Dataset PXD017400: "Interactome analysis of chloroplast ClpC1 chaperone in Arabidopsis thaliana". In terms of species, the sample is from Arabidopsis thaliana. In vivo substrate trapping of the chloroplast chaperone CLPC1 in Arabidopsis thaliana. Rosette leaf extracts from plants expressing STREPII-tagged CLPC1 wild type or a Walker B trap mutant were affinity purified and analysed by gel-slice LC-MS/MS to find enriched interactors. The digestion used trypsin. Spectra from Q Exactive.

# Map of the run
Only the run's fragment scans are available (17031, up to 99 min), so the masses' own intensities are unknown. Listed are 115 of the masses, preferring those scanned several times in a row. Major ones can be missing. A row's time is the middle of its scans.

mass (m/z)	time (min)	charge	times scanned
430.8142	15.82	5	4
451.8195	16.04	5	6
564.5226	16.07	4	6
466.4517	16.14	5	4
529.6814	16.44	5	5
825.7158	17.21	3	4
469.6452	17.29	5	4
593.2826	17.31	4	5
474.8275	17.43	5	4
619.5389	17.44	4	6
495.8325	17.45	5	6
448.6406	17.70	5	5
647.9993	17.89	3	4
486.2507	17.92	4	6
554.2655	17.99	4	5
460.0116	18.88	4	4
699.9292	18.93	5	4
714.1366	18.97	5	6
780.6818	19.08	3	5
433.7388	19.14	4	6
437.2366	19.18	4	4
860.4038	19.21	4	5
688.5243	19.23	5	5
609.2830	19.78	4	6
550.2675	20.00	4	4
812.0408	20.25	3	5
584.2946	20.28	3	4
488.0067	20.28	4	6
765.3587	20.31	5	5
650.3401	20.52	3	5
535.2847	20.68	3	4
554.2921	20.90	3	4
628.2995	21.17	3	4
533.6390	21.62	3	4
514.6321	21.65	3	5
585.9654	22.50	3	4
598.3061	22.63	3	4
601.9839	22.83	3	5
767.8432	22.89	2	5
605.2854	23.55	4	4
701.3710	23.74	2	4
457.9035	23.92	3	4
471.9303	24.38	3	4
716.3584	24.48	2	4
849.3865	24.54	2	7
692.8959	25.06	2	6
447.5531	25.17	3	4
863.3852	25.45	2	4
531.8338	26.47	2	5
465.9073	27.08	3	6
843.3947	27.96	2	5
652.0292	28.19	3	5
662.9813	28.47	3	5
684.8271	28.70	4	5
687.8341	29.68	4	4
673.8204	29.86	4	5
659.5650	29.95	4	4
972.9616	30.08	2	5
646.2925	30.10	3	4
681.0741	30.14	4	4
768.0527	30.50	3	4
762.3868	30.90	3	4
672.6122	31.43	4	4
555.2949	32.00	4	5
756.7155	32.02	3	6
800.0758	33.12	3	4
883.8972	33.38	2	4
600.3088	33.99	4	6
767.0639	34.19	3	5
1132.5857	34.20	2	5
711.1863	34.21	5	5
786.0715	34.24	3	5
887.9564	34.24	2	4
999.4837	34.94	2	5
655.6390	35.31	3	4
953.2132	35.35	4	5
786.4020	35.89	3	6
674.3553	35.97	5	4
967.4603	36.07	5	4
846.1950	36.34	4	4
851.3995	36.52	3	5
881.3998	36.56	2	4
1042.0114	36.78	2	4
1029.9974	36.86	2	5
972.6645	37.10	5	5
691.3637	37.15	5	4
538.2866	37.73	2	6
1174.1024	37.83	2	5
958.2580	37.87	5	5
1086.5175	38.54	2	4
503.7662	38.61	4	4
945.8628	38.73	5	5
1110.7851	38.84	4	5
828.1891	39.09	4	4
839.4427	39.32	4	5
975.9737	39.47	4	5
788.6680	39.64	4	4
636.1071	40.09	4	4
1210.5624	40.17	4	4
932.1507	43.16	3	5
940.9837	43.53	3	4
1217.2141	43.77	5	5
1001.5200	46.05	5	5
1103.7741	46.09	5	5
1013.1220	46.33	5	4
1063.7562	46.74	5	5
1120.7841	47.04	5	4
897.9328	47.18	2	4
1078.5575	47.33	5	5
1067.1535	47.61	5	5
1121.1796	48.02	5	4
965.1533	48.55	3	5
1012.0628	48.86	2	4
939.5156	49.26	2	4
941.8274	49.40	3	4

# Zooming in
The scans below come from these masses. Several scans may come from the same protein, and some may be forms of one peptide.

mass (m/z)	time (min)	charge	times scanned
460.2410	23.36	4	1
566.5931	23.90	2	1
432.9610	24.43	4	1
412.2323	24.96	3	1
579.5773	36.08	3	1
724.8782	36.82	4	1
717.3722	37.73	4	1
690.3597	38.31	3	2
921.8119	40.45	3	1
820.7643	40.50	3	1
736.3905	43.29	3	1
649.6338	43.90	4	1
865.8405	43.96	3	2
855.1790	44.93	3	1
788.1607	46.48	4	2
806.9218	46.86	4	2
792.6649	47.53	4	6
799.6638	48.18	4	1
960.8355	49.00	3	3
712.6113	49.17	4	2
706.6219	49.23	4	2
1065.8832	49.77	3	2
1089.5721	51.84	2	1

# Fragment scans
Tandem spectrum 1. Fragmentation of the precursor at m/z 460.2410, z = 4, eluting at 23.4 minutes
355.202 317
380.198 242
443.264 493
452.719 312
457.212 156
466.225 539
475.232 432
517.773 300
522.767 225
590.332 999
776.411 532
Candidate: LGTTQSHHSLWFAQPK [probable]
Source protein: Small ribosomal subunit protein uS3c (rps3, P56798)
Fragment assignments: 590.332: y5 | 466.225: b9-H2O²⁺ | 776.411: y6 | 443.264: y4 | 475.232: b9²⁺ | 355.202: b4-H2O | 380.198: y6-NH3²⁺ | 522.767: b10-H2O²⁺

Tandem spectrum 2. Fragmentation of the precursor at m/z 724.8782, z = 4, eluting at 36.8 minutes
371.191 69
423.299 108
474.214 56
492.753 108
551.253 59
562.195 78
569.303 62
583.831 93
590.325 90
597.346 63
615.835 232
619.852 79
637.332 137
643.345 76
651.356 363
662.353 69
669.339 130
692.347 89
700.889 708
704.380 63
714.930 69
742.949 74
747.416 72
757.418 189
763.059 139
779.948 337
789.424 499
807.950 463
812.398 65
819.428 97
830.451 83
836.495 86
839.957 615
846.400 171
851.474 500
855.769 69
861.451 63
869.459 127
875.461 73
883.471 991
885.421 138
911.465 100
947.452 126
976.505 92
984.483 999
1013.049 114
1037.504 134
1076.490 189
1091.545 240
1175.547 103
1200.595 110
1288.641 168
Candidate: VPIIC(+71.04)TGNDFSTLYAPLIRDGRM(+15.99)EK [uncertain]
Source protein: Ribulose bisphosphate carboxylase/oxygenase activase, chloroplastic (RCA, P10896), if the peptide is right
Fragment assignments: 984.483: b9 | 883.471: y15²⁺ | 839.957: y14²⁺ | 851.474: y15-CH4SO²⁺ | 789.424: y13²⁺ | 807.950: y14-CH4SO²⁺ | 651.356: y11²⁺ | 1091.545: y19-NH3²⁺ | 615.835: y10²⁺ | 869.459: b8 | 423.299: b4 | 597.346: b5

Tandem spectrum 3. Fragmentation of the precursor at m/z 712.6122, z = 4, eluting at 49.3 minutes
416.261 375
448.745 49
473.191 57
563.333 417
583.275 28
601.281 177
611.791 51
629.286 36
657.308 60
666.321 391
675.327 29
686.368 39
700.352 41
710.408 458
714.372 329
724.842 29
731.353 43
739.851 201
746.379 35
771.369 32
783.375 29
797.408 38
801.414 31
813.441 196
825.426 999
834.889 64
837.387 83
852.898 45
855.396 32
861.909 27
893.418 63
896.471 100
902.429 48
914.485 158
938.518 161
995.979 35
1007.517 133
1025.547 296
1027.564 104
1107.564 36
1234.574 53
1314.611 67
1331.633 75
Candidate: no confident match

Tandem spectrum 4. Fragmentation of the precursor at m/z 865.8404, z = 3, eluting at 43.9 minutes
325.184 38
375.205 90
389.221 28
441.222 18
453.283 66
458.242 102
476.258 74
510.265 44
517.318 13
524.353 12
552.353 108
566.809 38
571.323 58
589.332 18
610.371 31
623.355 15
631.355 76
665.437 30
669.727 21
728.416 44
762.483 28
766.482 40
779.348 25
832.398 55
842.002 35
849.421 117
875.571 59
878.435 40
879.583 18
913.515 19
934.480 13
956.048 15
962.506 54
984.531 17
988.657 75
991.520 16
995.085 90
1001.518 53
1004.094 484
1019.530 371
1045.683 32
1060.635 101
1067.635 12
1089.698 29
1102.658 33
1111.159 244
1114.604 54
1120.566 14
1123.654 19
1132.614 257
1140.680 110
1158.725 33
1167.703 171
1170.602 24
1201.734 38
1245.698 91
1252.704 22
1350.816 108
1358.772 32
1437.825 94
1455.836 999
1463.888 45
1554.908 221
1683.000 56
Candidate: NFLTLPNIKVPLILGIW(+31.99)GGKGQGK [probable]
Source protein: Ribulose bisphosphate carboxylase/oxygenase activase, chloroplastic (RCA, P10896)
Fragment assignments: 1455.836: y14 | 1004.094: y19²⁺ | 1019.530: y10 | 1132.614: y11 | 1111.159: y21²⁺ | 1554.908: y15 | 1167.703: y22²⁺ | 849.421: y8 | 1140.680: b10 | 1350.816: b12 | 552.353: int(PNIKV) | 458.242: b4-H2O | 1060.635: y20²⁺ | 1245.698: y12 | 375.205: b3 | 631.355: y7 | 476.258: b4 | 453.283: int(PNIK) | 571.323: b5-H2O | 1683.000: y16 | 832.398: y8-NH3 | 962.506: y9 | 1463.888: b13 | 728.416: y14²⁺ | 510.265: y10²⁺ | 566.809: y11²⁺ | 842.002: y16²⁺ | 1102.658: y21-NH3²⁺ | 1358.772: y13 | 610.371: b11-H2O²⁺ | 389.221: y4 | 1123.654: b10-NH3 | 913.515: b8 | 589.332: b5 | 623.355: y12²⁺ | 517.318: y5

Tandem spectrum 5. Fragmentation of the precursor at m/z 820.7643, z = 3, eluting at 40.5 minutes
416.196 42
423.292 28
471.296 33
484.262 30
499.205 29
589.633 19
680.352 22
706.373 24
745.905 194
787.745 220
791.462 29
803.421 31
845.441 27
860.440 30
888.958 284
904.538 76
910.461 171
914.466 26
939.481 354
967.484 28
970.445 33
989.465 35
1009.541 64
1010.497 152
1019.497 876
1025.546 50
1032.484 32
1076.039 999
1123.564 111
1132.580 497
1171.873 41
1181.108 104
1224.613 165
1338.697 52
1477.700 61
Candidate: VPIIC(+57.02)TGNDFSTLYAPLIRD(-18.01)GR [outside chance]
Source protein: Ribulose bisphosphate carboxylase/oxygenase activase, chloroplastic (RCA, P10896), if the peptide is right
Fragment assignments: 1076.039: y19²⁺ | 1019.497: y18²⁺ | 1132.580: y20²⁺ | 939.481: y17²⁺ | 888.958: y16²⁺ | 787.745: y21³⁺ | 745.905: y13²⁺ | 1010.497: y18-H2O²⁺ | 1181.108: y21²⁺ | 1025.546: y9-NH3 | 803.421: y14²⁺ | 860.440: y15²⁺ | 484.262: int(PIIC(+57.02))

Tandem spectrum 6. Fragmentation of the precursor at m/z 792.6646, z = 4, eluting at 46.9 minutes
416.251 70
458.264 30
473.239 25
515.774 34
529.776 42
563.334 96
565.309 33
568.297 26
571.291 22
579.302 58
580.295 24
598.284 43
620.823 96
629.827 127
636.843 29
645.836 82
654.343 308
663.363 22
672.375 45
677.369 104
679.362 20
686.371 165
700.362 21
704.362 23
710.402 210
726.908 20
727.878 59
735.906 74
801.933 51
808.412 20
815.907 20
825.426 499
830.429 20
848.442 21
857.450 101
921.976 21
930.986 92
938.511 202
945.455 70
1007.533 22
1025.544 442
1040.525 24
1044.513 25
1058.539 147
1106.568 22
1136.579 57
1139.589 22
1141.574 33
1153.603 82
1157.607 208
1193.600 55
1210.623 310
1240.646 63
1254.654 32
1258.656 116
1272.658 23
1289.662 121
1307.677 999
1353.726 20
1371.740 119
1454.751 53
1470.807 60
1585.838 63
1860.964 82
Candidate: TDKIKDEDIVTLVDQFPGQSIDFFGALR [secure]
Source protein: Ribulose bisphosphate carboxylase/oxygenase activase, chloroplastic (RCA, P10896)
Fragment assignments: 1307.677: y12 | 825.426: y7 | 1025.544: y9 | 1210.623: y11 | 654.343: y12²⁺ | 710.402: y6 | 1157.607: b10 | 938.511: y8 | 686.371: b12²⁺ | 1058.539: b9 | 629.827: b11²⁺ | 1289.662: y12-H2O | 1371.740: b12 | 1258.656: b11 | 677.369: b12-H2O²⁺ | 857.450: b15²⁺ | 620.823: b11-H2O²⁺ | 563.334: y5 | 930.986: b16²⁺ | 645.836: y12-NH3²⁺ | 1860.964: b16 | 1153.603: y10 | 735.906: b13²⁺ | 945.455: b8 | 1240.646: b11-H2O | 1585.838: b14 | 1470.807: b13 | 727.878: y13²⁺ | 579.302: b10²⁺ | 1136.579: y10-NH3 | 1193.600: y11-NH3 | 1454.751: y13 | 598.284: int(PGQSID) | 529.776: b9²⁺ | 458.264: b4 | 568.297: y10-H2O²⁺ | 1040.525: b9-H2O | 1139.589: b10-H2O | 1106.568: b20-H2O²⁺ | 1007.533: y9-H2O | 921.976: b16-H2O²⁺ | 848.442: b15-H2O²⁺ | 830.429: b7 | 1353.726: b12-H2O | 726.908: b13-H2O²⁺

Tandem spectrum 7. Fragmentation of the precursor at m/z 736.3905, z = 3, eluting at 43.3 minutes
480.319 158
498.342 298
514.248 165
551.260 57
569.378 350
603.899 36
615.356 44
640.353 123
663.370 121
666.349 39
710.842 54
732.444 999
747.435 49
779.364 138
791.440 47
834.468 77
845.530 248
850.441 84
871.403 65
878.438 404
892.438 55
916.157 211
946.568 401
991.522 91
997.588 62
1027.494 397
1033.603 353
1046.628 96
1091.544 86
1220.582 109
Candidate: (+57.02)-VPIIC(+57.02)TGNDFSTLYAPLIR [favoured]
Source protein: Ribulose bisphosphate carboxylase/oxygenase activase, chloroplastic (RCA, P10896), if the peptide is right
Fragment assignments: 732.444: y6 | 946.568: y8 | 1027.494: b9 | 1033.603: y9 | 569.378: y5 | 498.342: y4 | 845.530: y7 | 480.319: b4 | 640.353: b5

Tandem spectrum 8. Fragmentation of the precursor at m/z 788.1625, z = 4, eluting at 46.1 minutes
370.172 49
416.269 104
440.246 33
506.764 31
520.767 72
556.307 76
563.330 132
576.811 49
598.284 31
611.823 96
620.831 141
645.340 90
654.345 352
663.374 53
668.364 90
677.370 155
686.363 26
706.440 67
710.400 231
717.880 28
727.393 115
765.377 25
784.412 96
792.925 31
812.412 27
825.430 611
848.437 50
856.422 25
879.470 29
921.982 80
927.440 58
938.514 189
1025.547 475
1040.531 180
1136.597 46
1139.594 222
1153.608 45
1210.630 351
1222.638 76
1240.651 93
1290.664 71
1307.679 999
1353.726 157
Candidate: TD(-18.01)KIKDEDIVTLVDQFPGQSIDFFGALR [outside chance]; TDKIKD(-18.01)EDIVTLVDQFPGQSIDFFGALR [outside chance]; T(-18.01)DKIKDEDIVTLVDQFPGQSIDFFGALR [outside chance]; TDKIKDED(-18.01)IVTLVDQFPGQSIDFFGALR [outside chance]
Localization is not certain.
Source protein: Ribulose bisphosphate carboxylase/oxygenase activase, chloroplastic (RCA, P10896), if the peptide is right
Fragment assignments for the leading candidate: 1307.679: y12 | 825.430: y7 | 1025.547: y9 | 654.345: y12²⁺ | 1210.630: y11 | 710.400: y6 | 1139.594: b10 | 938.514: y8 | 1040.531: b9 | 1353.726: b12 | 677.370: b12²⁺ | 620.831: b11²⁺ | 563.330: y5 | 416.269: y4 | 784.412: b14²⁺ | 611.823: b11-H2O²⁺ | 1240.651: b11 | 668.364: b12-H2O²⁺ | 645.340: y12-H2O²⁺ | 921.982: b16²⁺ | 1222.638: b11-H2O | 520.767: b9²⁺ | 1290.664: y12-NH3 | 927.440: b8 | 848.437: b15²⁺ | 370.172: int(PGQS) | 1153.608: y10 | 440.246: b4 | 598.284: int(PGQSID) | 812.412: b7

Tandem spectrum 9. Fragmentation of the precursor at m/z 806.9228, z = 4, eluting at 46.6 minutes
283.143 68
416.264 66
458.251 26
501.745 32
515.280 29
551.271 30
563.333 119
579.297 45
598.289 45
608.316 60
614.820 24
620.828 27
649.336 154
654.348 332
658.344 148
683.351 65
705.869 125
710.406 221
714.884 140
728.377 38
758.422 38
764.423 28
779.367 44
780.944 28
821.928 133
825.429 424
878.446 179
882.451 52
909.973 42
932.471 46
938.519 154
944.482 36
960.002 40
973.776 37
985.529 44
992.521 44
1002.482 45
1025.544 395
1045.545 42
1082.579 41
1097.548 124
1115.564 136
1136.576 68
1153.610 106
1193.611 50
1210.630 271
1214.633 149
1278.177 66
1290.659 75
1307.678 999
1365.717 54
Candidate: TDK(+57.02)IKDEDIVTLVDQFPGQSIDFFGALR [outside chance]; (+57.02)-TDKIKDEDIVTLVDQFPGQSIDFFGALR [outside chance]; TDKIK(+57.02)DEDIVTLVDQFPGQSIDFFGALR [outside chance]; TD(+57.02)KIKDEDIVTLVDQFPGQSIDFFGALR [outside chance]
Localization is not certain.
Source protein: Ribulose bisphosphate carboxylase/oxygenase activase, chloroplastic (RCA, P10896), if the peptide is right
Fragment assignments for the leading candidate: 1307.678: y12 | 825.429: y7 | 1025.544: y9 | 654.348: y12²⁺ | 1210.630: y11 | 710.406: y6 | 938.519: y8 | 649.336: b11-H2O²⁺ | 1214.633: b10 | 658.344: b11²⁺ | 714.884: b12²⁺ | 1115.564: b9 | 821.928: b14²⁺ | 705.869: b12-H2O²⁺ | 1097.548: b9-H2O | 563.333: y5 | 1153.610: y10 | 1290.659: y12-NH3 | 1136.576: y10-NH3 | 283.143: int(PGQ) | 416.264: y4 | 1193.611: y11-NH3 | 1002.482: b8 | 598.289: int(PGQSID) | 758.422: b6 | 501.745: b8²⁺ | 515.280: b4 | 764.423: b13²⁺

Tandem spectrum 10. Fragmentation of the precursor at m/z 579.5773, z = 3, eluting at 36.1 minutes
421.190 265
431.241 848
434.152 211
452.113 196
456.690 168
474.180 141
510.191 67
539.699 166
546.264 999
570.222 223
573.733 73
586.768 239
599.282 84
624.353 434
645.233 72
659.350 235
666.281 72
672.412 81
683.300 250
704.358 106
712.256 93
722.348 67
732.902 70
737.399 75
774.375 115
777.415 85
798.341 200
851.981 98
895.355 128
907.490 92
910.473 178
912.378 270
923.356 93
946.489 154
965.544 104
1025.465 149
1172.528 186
Candidate: MC(+57.02)C(+57.02)LFINDLDAGAGR, carrying an aluminium ion in place of three protons (+23.958 Da) at an undetermined site [probable]
Source protein: Ribulose bisphosphate carboxylase/oxygenase activase, chloroplastic (RCA, P10896)
Fragment assignments: 546.264: y6 | 431.241: y5 | 912.378: y9 | 421.190: int(C(+57.02)LF) | 586.768: y11²⁺ | 659.350: y7 | 434.152: int(C(+57.02)C(+57.02)L) | 798.341: y8 | 452.113: b3 | 1172.528: y11 | 456.690: y9²⁺ | 1025.465: y10 | 895.355: y9-NH3 | 712.256: b5

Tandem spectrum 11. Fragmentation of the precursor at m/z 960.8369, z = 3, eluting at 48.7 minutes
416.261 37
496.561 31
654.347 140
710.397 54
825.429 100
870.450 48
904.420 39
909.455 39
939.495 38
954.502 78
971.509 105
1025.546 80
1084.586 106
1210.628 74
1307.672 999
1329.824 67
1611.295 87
Candidate: (+57.02)-IKDEDIVTLVDQFPGQSIDFFGALR [outside chance]; IK(+57.02)DEDIVTLVDQFPGQSIDFFGALR [outside chance]
Localization is not certain.
Source protein: Ribulose bisphosphate carboxylase/oxygenase activase, chloroplastic (RCA, P10896), if the peptide is right
Fragment assignments for the leading candidate: 1307.672: y12 | 654.347: y12²⁺ | 1084.586: b9 | 971.509: b8 | 825.429: y7 | 1025.546: y9 | 1210.628: y11 | 710.397: y6 | 870.450: b7 | 416.261: y4

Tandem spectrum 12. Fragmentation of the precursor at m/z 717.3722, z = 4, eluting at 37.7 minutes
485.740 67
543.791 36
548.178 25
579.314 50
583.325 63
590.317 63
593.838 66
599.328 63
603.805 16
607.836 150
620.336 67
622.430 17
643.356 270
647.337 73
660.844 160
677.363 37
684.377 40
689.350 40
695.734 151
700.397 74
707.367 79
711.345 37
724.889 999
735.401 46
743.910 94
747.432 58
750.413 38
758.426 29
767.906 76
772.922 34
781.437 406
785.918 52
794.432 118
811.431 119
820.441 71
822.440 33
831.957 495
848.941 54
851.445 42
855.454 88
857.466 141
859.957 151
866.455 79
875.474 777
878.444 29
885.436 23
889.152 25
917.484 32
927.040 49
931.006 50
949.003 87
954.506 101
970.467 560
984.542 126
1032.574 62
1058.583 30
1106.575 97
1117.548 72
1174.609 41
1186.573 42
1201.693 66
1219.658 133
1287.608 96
Candidate: VPIIC(+57.02)TGNDFSTLYAPLIRDGRMEK [probable]
Source protein: Ribulose bisphosphate carboxylase/oxygenase activase, chloroplastic (RCA, P10896)
Fragment assignments: 724.889: y12²⁺ | 875.474: y15²⁺ | 970.467: b9 | 831.957: y14²⁺ | 781.437: y13²⁺ | 643.356: y11²⁺ | 607.836: y10²⁺ | 1287.608: b12-H2O | 855.454: b8 | 949.003: y16²⁺ | 866.455: y15-H2O²⁺ | 1117.548: b10 | 583.325: b5 | 599.328: y10-NH3²⁺ | 1186.573: b11-H2O | 684.377: b6 | 772.922: y13-NH3²⁺

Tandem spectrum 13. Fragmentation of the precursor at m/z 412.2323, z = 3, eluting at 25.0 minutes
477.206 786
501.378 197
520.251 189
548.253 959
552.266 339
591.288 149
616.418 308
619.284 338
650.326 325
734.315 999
Candidate: (+27.99)-YREAADLIKK [outside chance]
Source protein: Ribulose bisphosphate carboxylase/oxygenase activase, chloroplastic (RCA, P10896), if the peptide is right
Fragment assignments: 734.315: b6 | 548.253: b4 | 477.206: b3 | 619.284: b5 | 501.378: y4 | 520.251: a4 | 591.288: a5

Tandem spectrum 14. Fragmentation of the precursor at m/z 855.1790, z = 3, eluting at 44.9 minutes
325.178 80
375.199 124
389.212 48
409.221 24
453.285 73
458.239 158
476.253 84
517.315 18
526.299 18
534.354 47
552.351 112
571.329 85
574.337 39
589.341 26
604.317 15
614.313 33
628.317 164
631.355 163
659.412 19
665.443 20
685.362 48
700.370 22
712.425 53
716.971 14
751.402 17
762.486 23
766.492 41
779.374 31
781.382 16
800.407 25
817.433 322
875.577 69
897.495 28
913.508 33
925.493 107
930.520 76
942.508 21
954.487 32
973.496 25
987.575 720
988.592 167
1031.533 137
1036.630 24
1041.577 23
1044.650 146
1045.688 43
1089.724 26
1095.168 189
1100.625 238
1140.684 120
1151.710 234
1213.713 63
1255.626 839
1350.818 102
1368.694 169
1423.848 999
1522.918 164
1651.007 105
Relative to scan 4, the neutral mass is about 31.98 Da lighter. Recurring here: scan 4's b4, b5, b8, b10, b12, y4, y5 and y7. Moved by the same mass: that scan's y8 to 817.433, y9 to 930.520, y11 to 1100.625, y12 to 1213.713, y14 to 1423.848.
Candidate: NFLTLPNIKVPLILGIWGGKGQGK [secure]
Source protein: Ribulose bisphosphate carboxylase/oxygenase activase, chloroplastic (RCA, P10896)
Fragment assignments: 1423.848: y14 | 817.433: y8 | 1100.625: y11 | 1151.710: y22²⁺ | 1095.168: y21²⁺ | 1522.918: y15 | 631.355: y7 | 458.239: b4-H2O | 1044.650: y20²⁺ | 375.199: b3 | 1140.684: b10 | 552.351: int(PNIKV) | 1651.007: y16 | 1350.818: b12 | 571.329: b5-H2O | 476.253: b4 | 930.520: y9 | 453.285: int(PNIK) | 1213.713: y12 | 712.425: y14²⁺ | 389.212: y4 | 574.337: y6 | 913.508: b8 | 589.341: b5 | 800.407: y8-NH3 | 409.221: y8²⁺ | 517.315: y5

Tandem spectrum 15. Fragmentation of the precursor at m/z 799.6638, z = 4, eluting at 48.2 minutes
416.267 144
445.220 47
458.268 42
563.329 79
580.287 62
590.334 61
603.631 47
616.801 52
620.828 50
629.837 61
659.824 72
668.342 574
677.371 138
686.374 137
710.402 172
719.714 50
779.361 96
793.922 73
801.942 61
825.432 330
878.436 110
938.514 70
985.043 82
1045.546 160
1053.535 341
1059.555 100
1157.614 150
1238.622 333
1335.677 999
Candidate: TDKIKDEDIVTLVDQFPGQS(+27.99)IDFFGALR [uncertain]
Source protein: Ribulose bisphosphate carboxylase/oxygenase activase, chloroplastic (RCA, P10896), if the peptide is right
Fragment assignments: 1335.677: y12 | 668.342: y12²⁺ | 1053.535: y9 | 1238.622: y11 | 825.432: y7 | 710.402: y6 | 1157.614: b10 | 416.267: y4 | 677.371: b12-H2O²⁺ | 686.374: b12²⁺ | 878.436: b23³⁺ | 563.329: y5 | 659.824: y12-NH3²⁺ | 938.514: y8 | 629.837: b11²⁺ | 620.828: b11-H2O²⁺ | 458.268: b4

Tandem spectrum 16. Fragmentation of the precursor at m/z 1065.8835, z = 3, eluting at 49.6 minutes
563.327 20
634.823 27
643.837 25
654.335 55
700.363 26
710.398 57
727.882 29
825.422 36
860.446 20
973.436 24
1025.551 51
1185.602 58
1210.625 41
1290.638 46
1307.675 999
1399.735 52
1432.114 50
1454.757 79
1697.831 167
Candidate: (+27.99)-TDKIKDEDIVTLVDQFPGQSIDFFGALR [outside chance]
Source protein: Ribulose bisphosphate carboxylase/oxygenase activase, chloroplastic (RCA, P10896), if the peptide is right
Fragment assignments: 1307.675: y12 | 1697.831: y15 | 1454.757: y13 | 1185.602: b10 | 710.398: y6 | 654.335: y12²⁺ | 1399.735: b12 | 1025.551: y9 | 1290.638: y12-NH3 | 1210.625: y11 | 825.422: y7 | 727.882: y13²⁺ | 634.823: b11-H2O²⁺ | 700.363: b12²⁺ | 643.837: b11²⁺ | 973.436: b8 | 563.327: y5

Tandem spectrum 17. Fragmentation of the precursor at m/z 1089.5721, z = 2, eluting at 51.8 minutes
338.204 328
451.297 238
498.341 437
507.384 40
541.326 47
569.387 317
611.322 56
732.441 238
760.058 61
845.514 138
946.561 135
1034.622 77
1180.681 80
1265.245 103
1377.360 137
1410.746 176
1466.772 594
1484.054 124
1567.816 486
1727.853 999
Candidate: (+27.99)-VPIIC(+57.02)TGNDFSTLYAPLIR [probable]
Source protein: Ribulose bisphosphate carboxylase/oxygenase activase, chloroplastic (RCA, P10896)
Fragment assignments: 1727.853: y15 | 1466.772: y13 | 1567.816: y14 | 498.341: y4 | 338.204: b3 | 569.387: y5 | 451.297: b4 | 732.441: y6 | 845.514: y7 | 946.561: y8 | 1180.681: y10 | 611.322: b5

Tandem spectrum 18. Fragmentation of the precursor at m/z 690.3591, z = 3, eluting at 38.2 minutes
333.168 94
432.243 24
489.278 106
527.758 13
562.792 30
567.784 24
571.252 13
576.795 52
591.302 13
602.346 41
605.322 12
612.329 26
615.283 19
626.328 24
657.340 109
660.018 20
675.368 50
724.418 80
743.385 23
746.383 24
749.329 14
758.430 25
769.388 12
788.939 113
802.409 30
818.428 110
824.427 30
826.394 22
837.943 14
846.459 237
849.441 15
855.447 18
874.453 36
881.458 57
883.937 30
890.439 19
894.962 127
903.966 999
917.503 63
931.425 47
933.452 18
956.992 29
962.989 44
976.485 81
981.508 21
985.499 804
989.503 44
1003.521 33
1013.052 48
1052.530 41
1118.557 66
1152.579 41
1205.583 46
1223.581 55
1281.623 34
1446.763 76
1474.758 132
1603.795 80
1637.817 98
Candidate: VYDDEVRKFVESLGVE(+57.02)K [uncertain]; VYDDEVRKFVE(+57.02)SLGVEK [outside chance]; VYDDEVRKFVESLGVEK(+57.02) [outside chance]
Localization is not certain.
Source protein: Ribulose bisphosphate carboxylase/oxygenase activase, chloroplastic (RCA, P10896), if the peptide is right
Fragment assignments for the leading candidate: 903.966: y15²⁺ | 985.499: y16²⁺ | 846.459: y14²⁺ | 894.962: y15-H2O²⁺ | 788.939: y13²⁺ | 818.428: y7 | 1637.817: b14 | 976.485: y16-H2O²⁺ | 724.418: y12²⁺ | 917.503: y8 | 576.795: b9²⁺ | 602.346: y5 | 1152.579: b9 | 432.243: y3 | 567.784: b9-H2O²⁺ | 626.328: b10²⁺ | 837.943: y14-NH3²⁺

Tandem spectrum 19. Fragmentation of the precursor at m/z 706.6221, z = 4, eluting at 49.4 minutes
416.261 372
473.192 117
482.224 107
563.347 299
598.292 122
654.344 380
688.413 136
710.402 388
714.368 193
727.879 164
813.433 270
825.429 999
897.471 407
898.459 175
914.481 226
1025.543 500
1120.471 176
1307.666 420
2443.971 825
Relative to scan 6, this peptide measures about 344.17 Da lighter. The peaks in common include scan 6's y6, y7, y9, y12, y12²⁺ and y13²⁺. Moved by the same mass: scan 6's b9 to 714.368 (b6 here), b10 to 813.433 (b7 here), b11 to 914.481 (b8 here).
Candidate: IKDEDIVTLVDQFPGQSIDFFGALR [probable]
Source protein: Ribulose bisphosphate carboxylase/oxygenase activase, chloroplastic (RCA, P10896)
Fragment assignments: 825.429: y7 | 1025.543: y9 | 1307.666: y12 | 897.471: b8-NH3 | 710.402: y6 | 654.344: y12²⁺ | 416.261: y4 | 813.433: b7 | 914.481: b8 | 714.368: b6 | 727.879: y13²⁺ | 473.192: int(DEDI)

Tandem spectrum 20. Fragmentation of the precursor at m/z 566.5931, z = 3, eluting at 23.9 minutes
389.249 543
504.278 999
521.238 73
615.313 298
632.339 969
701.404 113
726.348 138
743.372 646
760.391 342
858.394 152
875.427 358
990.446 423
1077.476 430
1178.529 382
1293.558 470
Candidate: GLAYDTSDDQQDITR [secure]
Source protein: Ribulose bisphosphate carboxylase/oxygenase activase, chloroplastic (RCA, P10896)
Fragment assignments: 504.278: y4 | 632.339: y5 | 743.372: y6-NH3 | 389.249: y3 | 1293.558: y11 | 1077.476: y9 | 990.446: y8 | 1178.529: y10 | 875.427: y7 | 760.391: y6 | 615.313: y5-NH3 | 858.394: y7-NH3

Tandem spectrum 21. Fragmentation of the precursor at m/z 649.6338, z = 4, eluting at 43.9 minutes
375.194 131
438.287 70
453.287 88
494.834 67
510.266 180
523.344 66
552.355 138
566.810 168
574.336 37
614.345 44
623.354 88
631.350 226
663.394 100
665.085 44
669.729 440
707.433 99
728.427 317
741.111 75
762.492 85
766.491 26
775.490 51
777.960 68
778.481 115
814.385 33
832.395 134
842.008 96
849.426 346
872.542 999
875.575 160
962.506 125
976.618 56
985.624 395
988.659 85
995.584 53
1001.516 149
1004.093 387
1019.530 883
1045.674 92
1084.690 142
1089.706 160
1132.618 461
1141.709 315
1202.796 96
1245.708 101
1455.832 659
The same neutral mass as scan 4, in a different charge state and at about the same time. Shared peaks include scan 4's y11, y11²⁺, y12, y12²⁺, y14, y14²⁺, y16²⁺ and y19²⁺.
Candidate: NFLTLPNIKVPLILGIW(+31.99)GGKGQGK [probable]
Source protein: Ribulose bisphosphate carboxylase/oxygenase activase, chloroplastic (RCA, P10896)
Fragment assignments: 1019.530: y10 | 1455.832: y14 | 1132.618: y11 | 669.729: y19³⁺ | 1004.093: y19²⁺ | 849.426: y8 | 728.427: y14²⁺ | 631.350: y7 | 510.266: y10²⁺ | 566.810: y11²⁺ | 552.355: int(PNIKV) | 832.395: y8-NH3 | 962.506: y9 | 1245.708: y12 | 707.433: y20³⁺ | 842.008: y16²⁺ | 453.287: int(PNIK) | 623.354: y12²⁺ | 741.111: y21³⁺ | 777.960: y15²⁺ | 995.584: y19-NH3²⁺ | 574.336: y6

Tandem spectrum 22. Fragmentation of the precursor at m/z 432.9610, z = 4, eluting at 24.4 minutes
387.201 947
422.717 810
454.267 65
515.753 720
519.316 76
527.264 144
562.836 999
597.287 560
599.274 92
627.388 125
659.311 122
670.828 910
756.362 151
Candidate: MEKFYWAPTREDR [probable]
Source protein: Ribulose bisphosphate carboxylase/oxygenase activase, chloroplastic (RCA, P10896)
Fragment assignments: 387.201: y6²⁺ | 670.828: y10²⁺ | 422.717: y7²⁺ | 515.753: y8²⁺ | 597.287: y9²⁺ | 756.362: y6-NH3 | 659.311: y5-NH3 | 599.274: int(PTRED)

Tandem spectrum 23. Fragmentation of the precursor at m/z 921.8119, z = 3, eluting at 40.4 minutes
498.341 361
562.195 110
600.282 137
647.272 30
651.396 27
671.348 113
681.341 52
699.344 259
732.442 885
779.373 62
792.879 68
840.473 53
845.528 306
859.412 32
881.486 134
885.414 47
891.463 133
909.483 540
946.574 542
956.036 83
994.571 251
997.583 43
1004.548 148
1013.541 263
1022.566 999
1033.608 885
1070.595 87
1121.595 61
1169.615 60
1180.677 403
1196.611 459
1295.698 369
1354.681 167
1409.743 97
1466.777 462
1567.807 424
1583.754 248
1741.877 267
Compared with scan 17, this peptide measures about 585.28 Da heavier. The peaks in common include that scan's y4, y6, y7, y8, y10, y13 and y14. Shifted by that mass: that scan's b5 to 1196.611 (b10 here).
Candidate: EENARVPIIC(+71.04)TGNDFSTLYAPLIR [probable]
Source protein: Ribulose bisphosphate carboxylase/oxygenase activase, chloroplastic (RCA, P10896)
Fragment assignments: 1022.566: b9 | 732.442: y6 | 1033.608: y9 | 946.574: y8 | 909.483: b8 | 1466.777: y13 | 1196.611: b10 | 1567.807: y14 | 1180.677: y10 | 1295.698: y11 | 498.341: y4 | 845.528: y7 | 1741.877: y15 | 699.344: b6 | 994.571: a9 | 1583.754: b14 | 1354.681: b12 | 1004.548: b9-H2O | 881.486: a8 | 891.463: b8-H2O | 671.348: a6 | 1409.743: y12 | 779.373: b7-NH3

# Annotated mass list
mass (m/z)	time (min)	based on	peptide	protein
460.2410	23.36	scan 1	LGTTQSHHSLWFAQPK	rps3
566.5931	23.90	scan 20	GLAYDTSDDQQDITR	RCA
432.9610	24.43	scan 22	MEKFYWAPTREDR	RCA
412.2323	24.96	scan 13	(+27.99)-YREAADLIKK (only a guess)	RCA, if the peptide is right
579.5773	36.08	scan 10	MC(+57.02)C(+57.02)LFINDLDAGAGR, carrying an aluminium ion in place of three protons (+23.958 Da) at an undetermined site	RCA
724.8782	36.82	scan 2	VPIIC(+71.04)TGNDFSTLYAPLIRDGRM(+15.99)EK (only a guess)	RCA, if the peptide is right
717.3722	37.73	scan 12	VPIIC(+57.02)TGNDFSTLYAPLIRDGRMEK	RCA
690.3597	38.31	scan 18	VYDDEVRKFVESLGVE(+57.02)K (only a guess)	RCA, if the peptide is right
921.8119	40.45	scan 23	EENARVPIIC(+71.04)TGNDFSTLYAPLIR	RCA
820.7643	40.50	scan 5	VPIIC(+57.02)TGNDFSTLYAPLIRD(-18.01)GR (only a guess)	RCA, if the peptide is right
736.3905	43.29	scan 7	(+57.02)-VPIIC(+57.02)TGNDFSTLYAPLIR (uncertain)	RCA, if the peptide is right
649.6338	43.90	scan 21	NFLTLPNIKVPLILGIW(+31.99)GGKGQGK	RCA
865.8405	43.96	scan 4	NFLTLPNIKVPLILGIW(+31.99)GGKGQGK	RCA
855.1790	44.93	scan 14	NFLTLPNIKVPLILGIWGGKGQGK	RCA
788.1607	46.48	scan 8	TD(-18.01)KIKDEDIVTLVDQFPGQSIDFFGALR (only a guess)	RCA, if the peptide is right
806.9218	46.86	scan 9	TDK(+57.02)IKDEDIVTLVDQFPGQSIDFFGALR (only a guess)	RCA, if the peptide is right
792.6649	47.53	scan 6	TDKIKDEDIVTLVDQFPGQSIDFFGALR	RCA
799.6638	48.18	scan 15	TDKIKDEDIVTLVDQFPGQS(+27.99)IDFFGALR (only a guess)	RCA, if the peptide is right
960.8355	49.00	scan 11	(+57.02)-IKDEDIVTLVDQFPGQSIDFFGALR (only a guess)	RCA, if the peptide is right
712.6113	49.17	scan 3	unassigned	-
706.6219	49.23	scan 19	IKDEDIVTLVDQFPGQSIDFFGALR	RCA
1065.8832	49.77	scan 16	(+27.99)-TDKIKDEDIVTLVDQFPGQSIDFFGALR (only a guess)	RCA, if the peptide is right
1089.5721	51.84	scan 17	(+27.99)-VPIIC(+57.02)TGNDFSTLYAPLIR	RCA

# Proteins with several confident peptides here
- Scans 4, 6, 10, 12, 14, 17, 19, 20, 21, 22 and 23: 9 peptides of Ribulose bisphosphate carboxylase/oxygenase activase, chloroplastic (RCA, P10896). These scans cover residues 73-87, 148-171, 222-236, 273-312 and 322-349 of its 474 residues. Scans 2, 5, 7, 8, 9, 11, 13, 15, 16 and 18 may belong here too.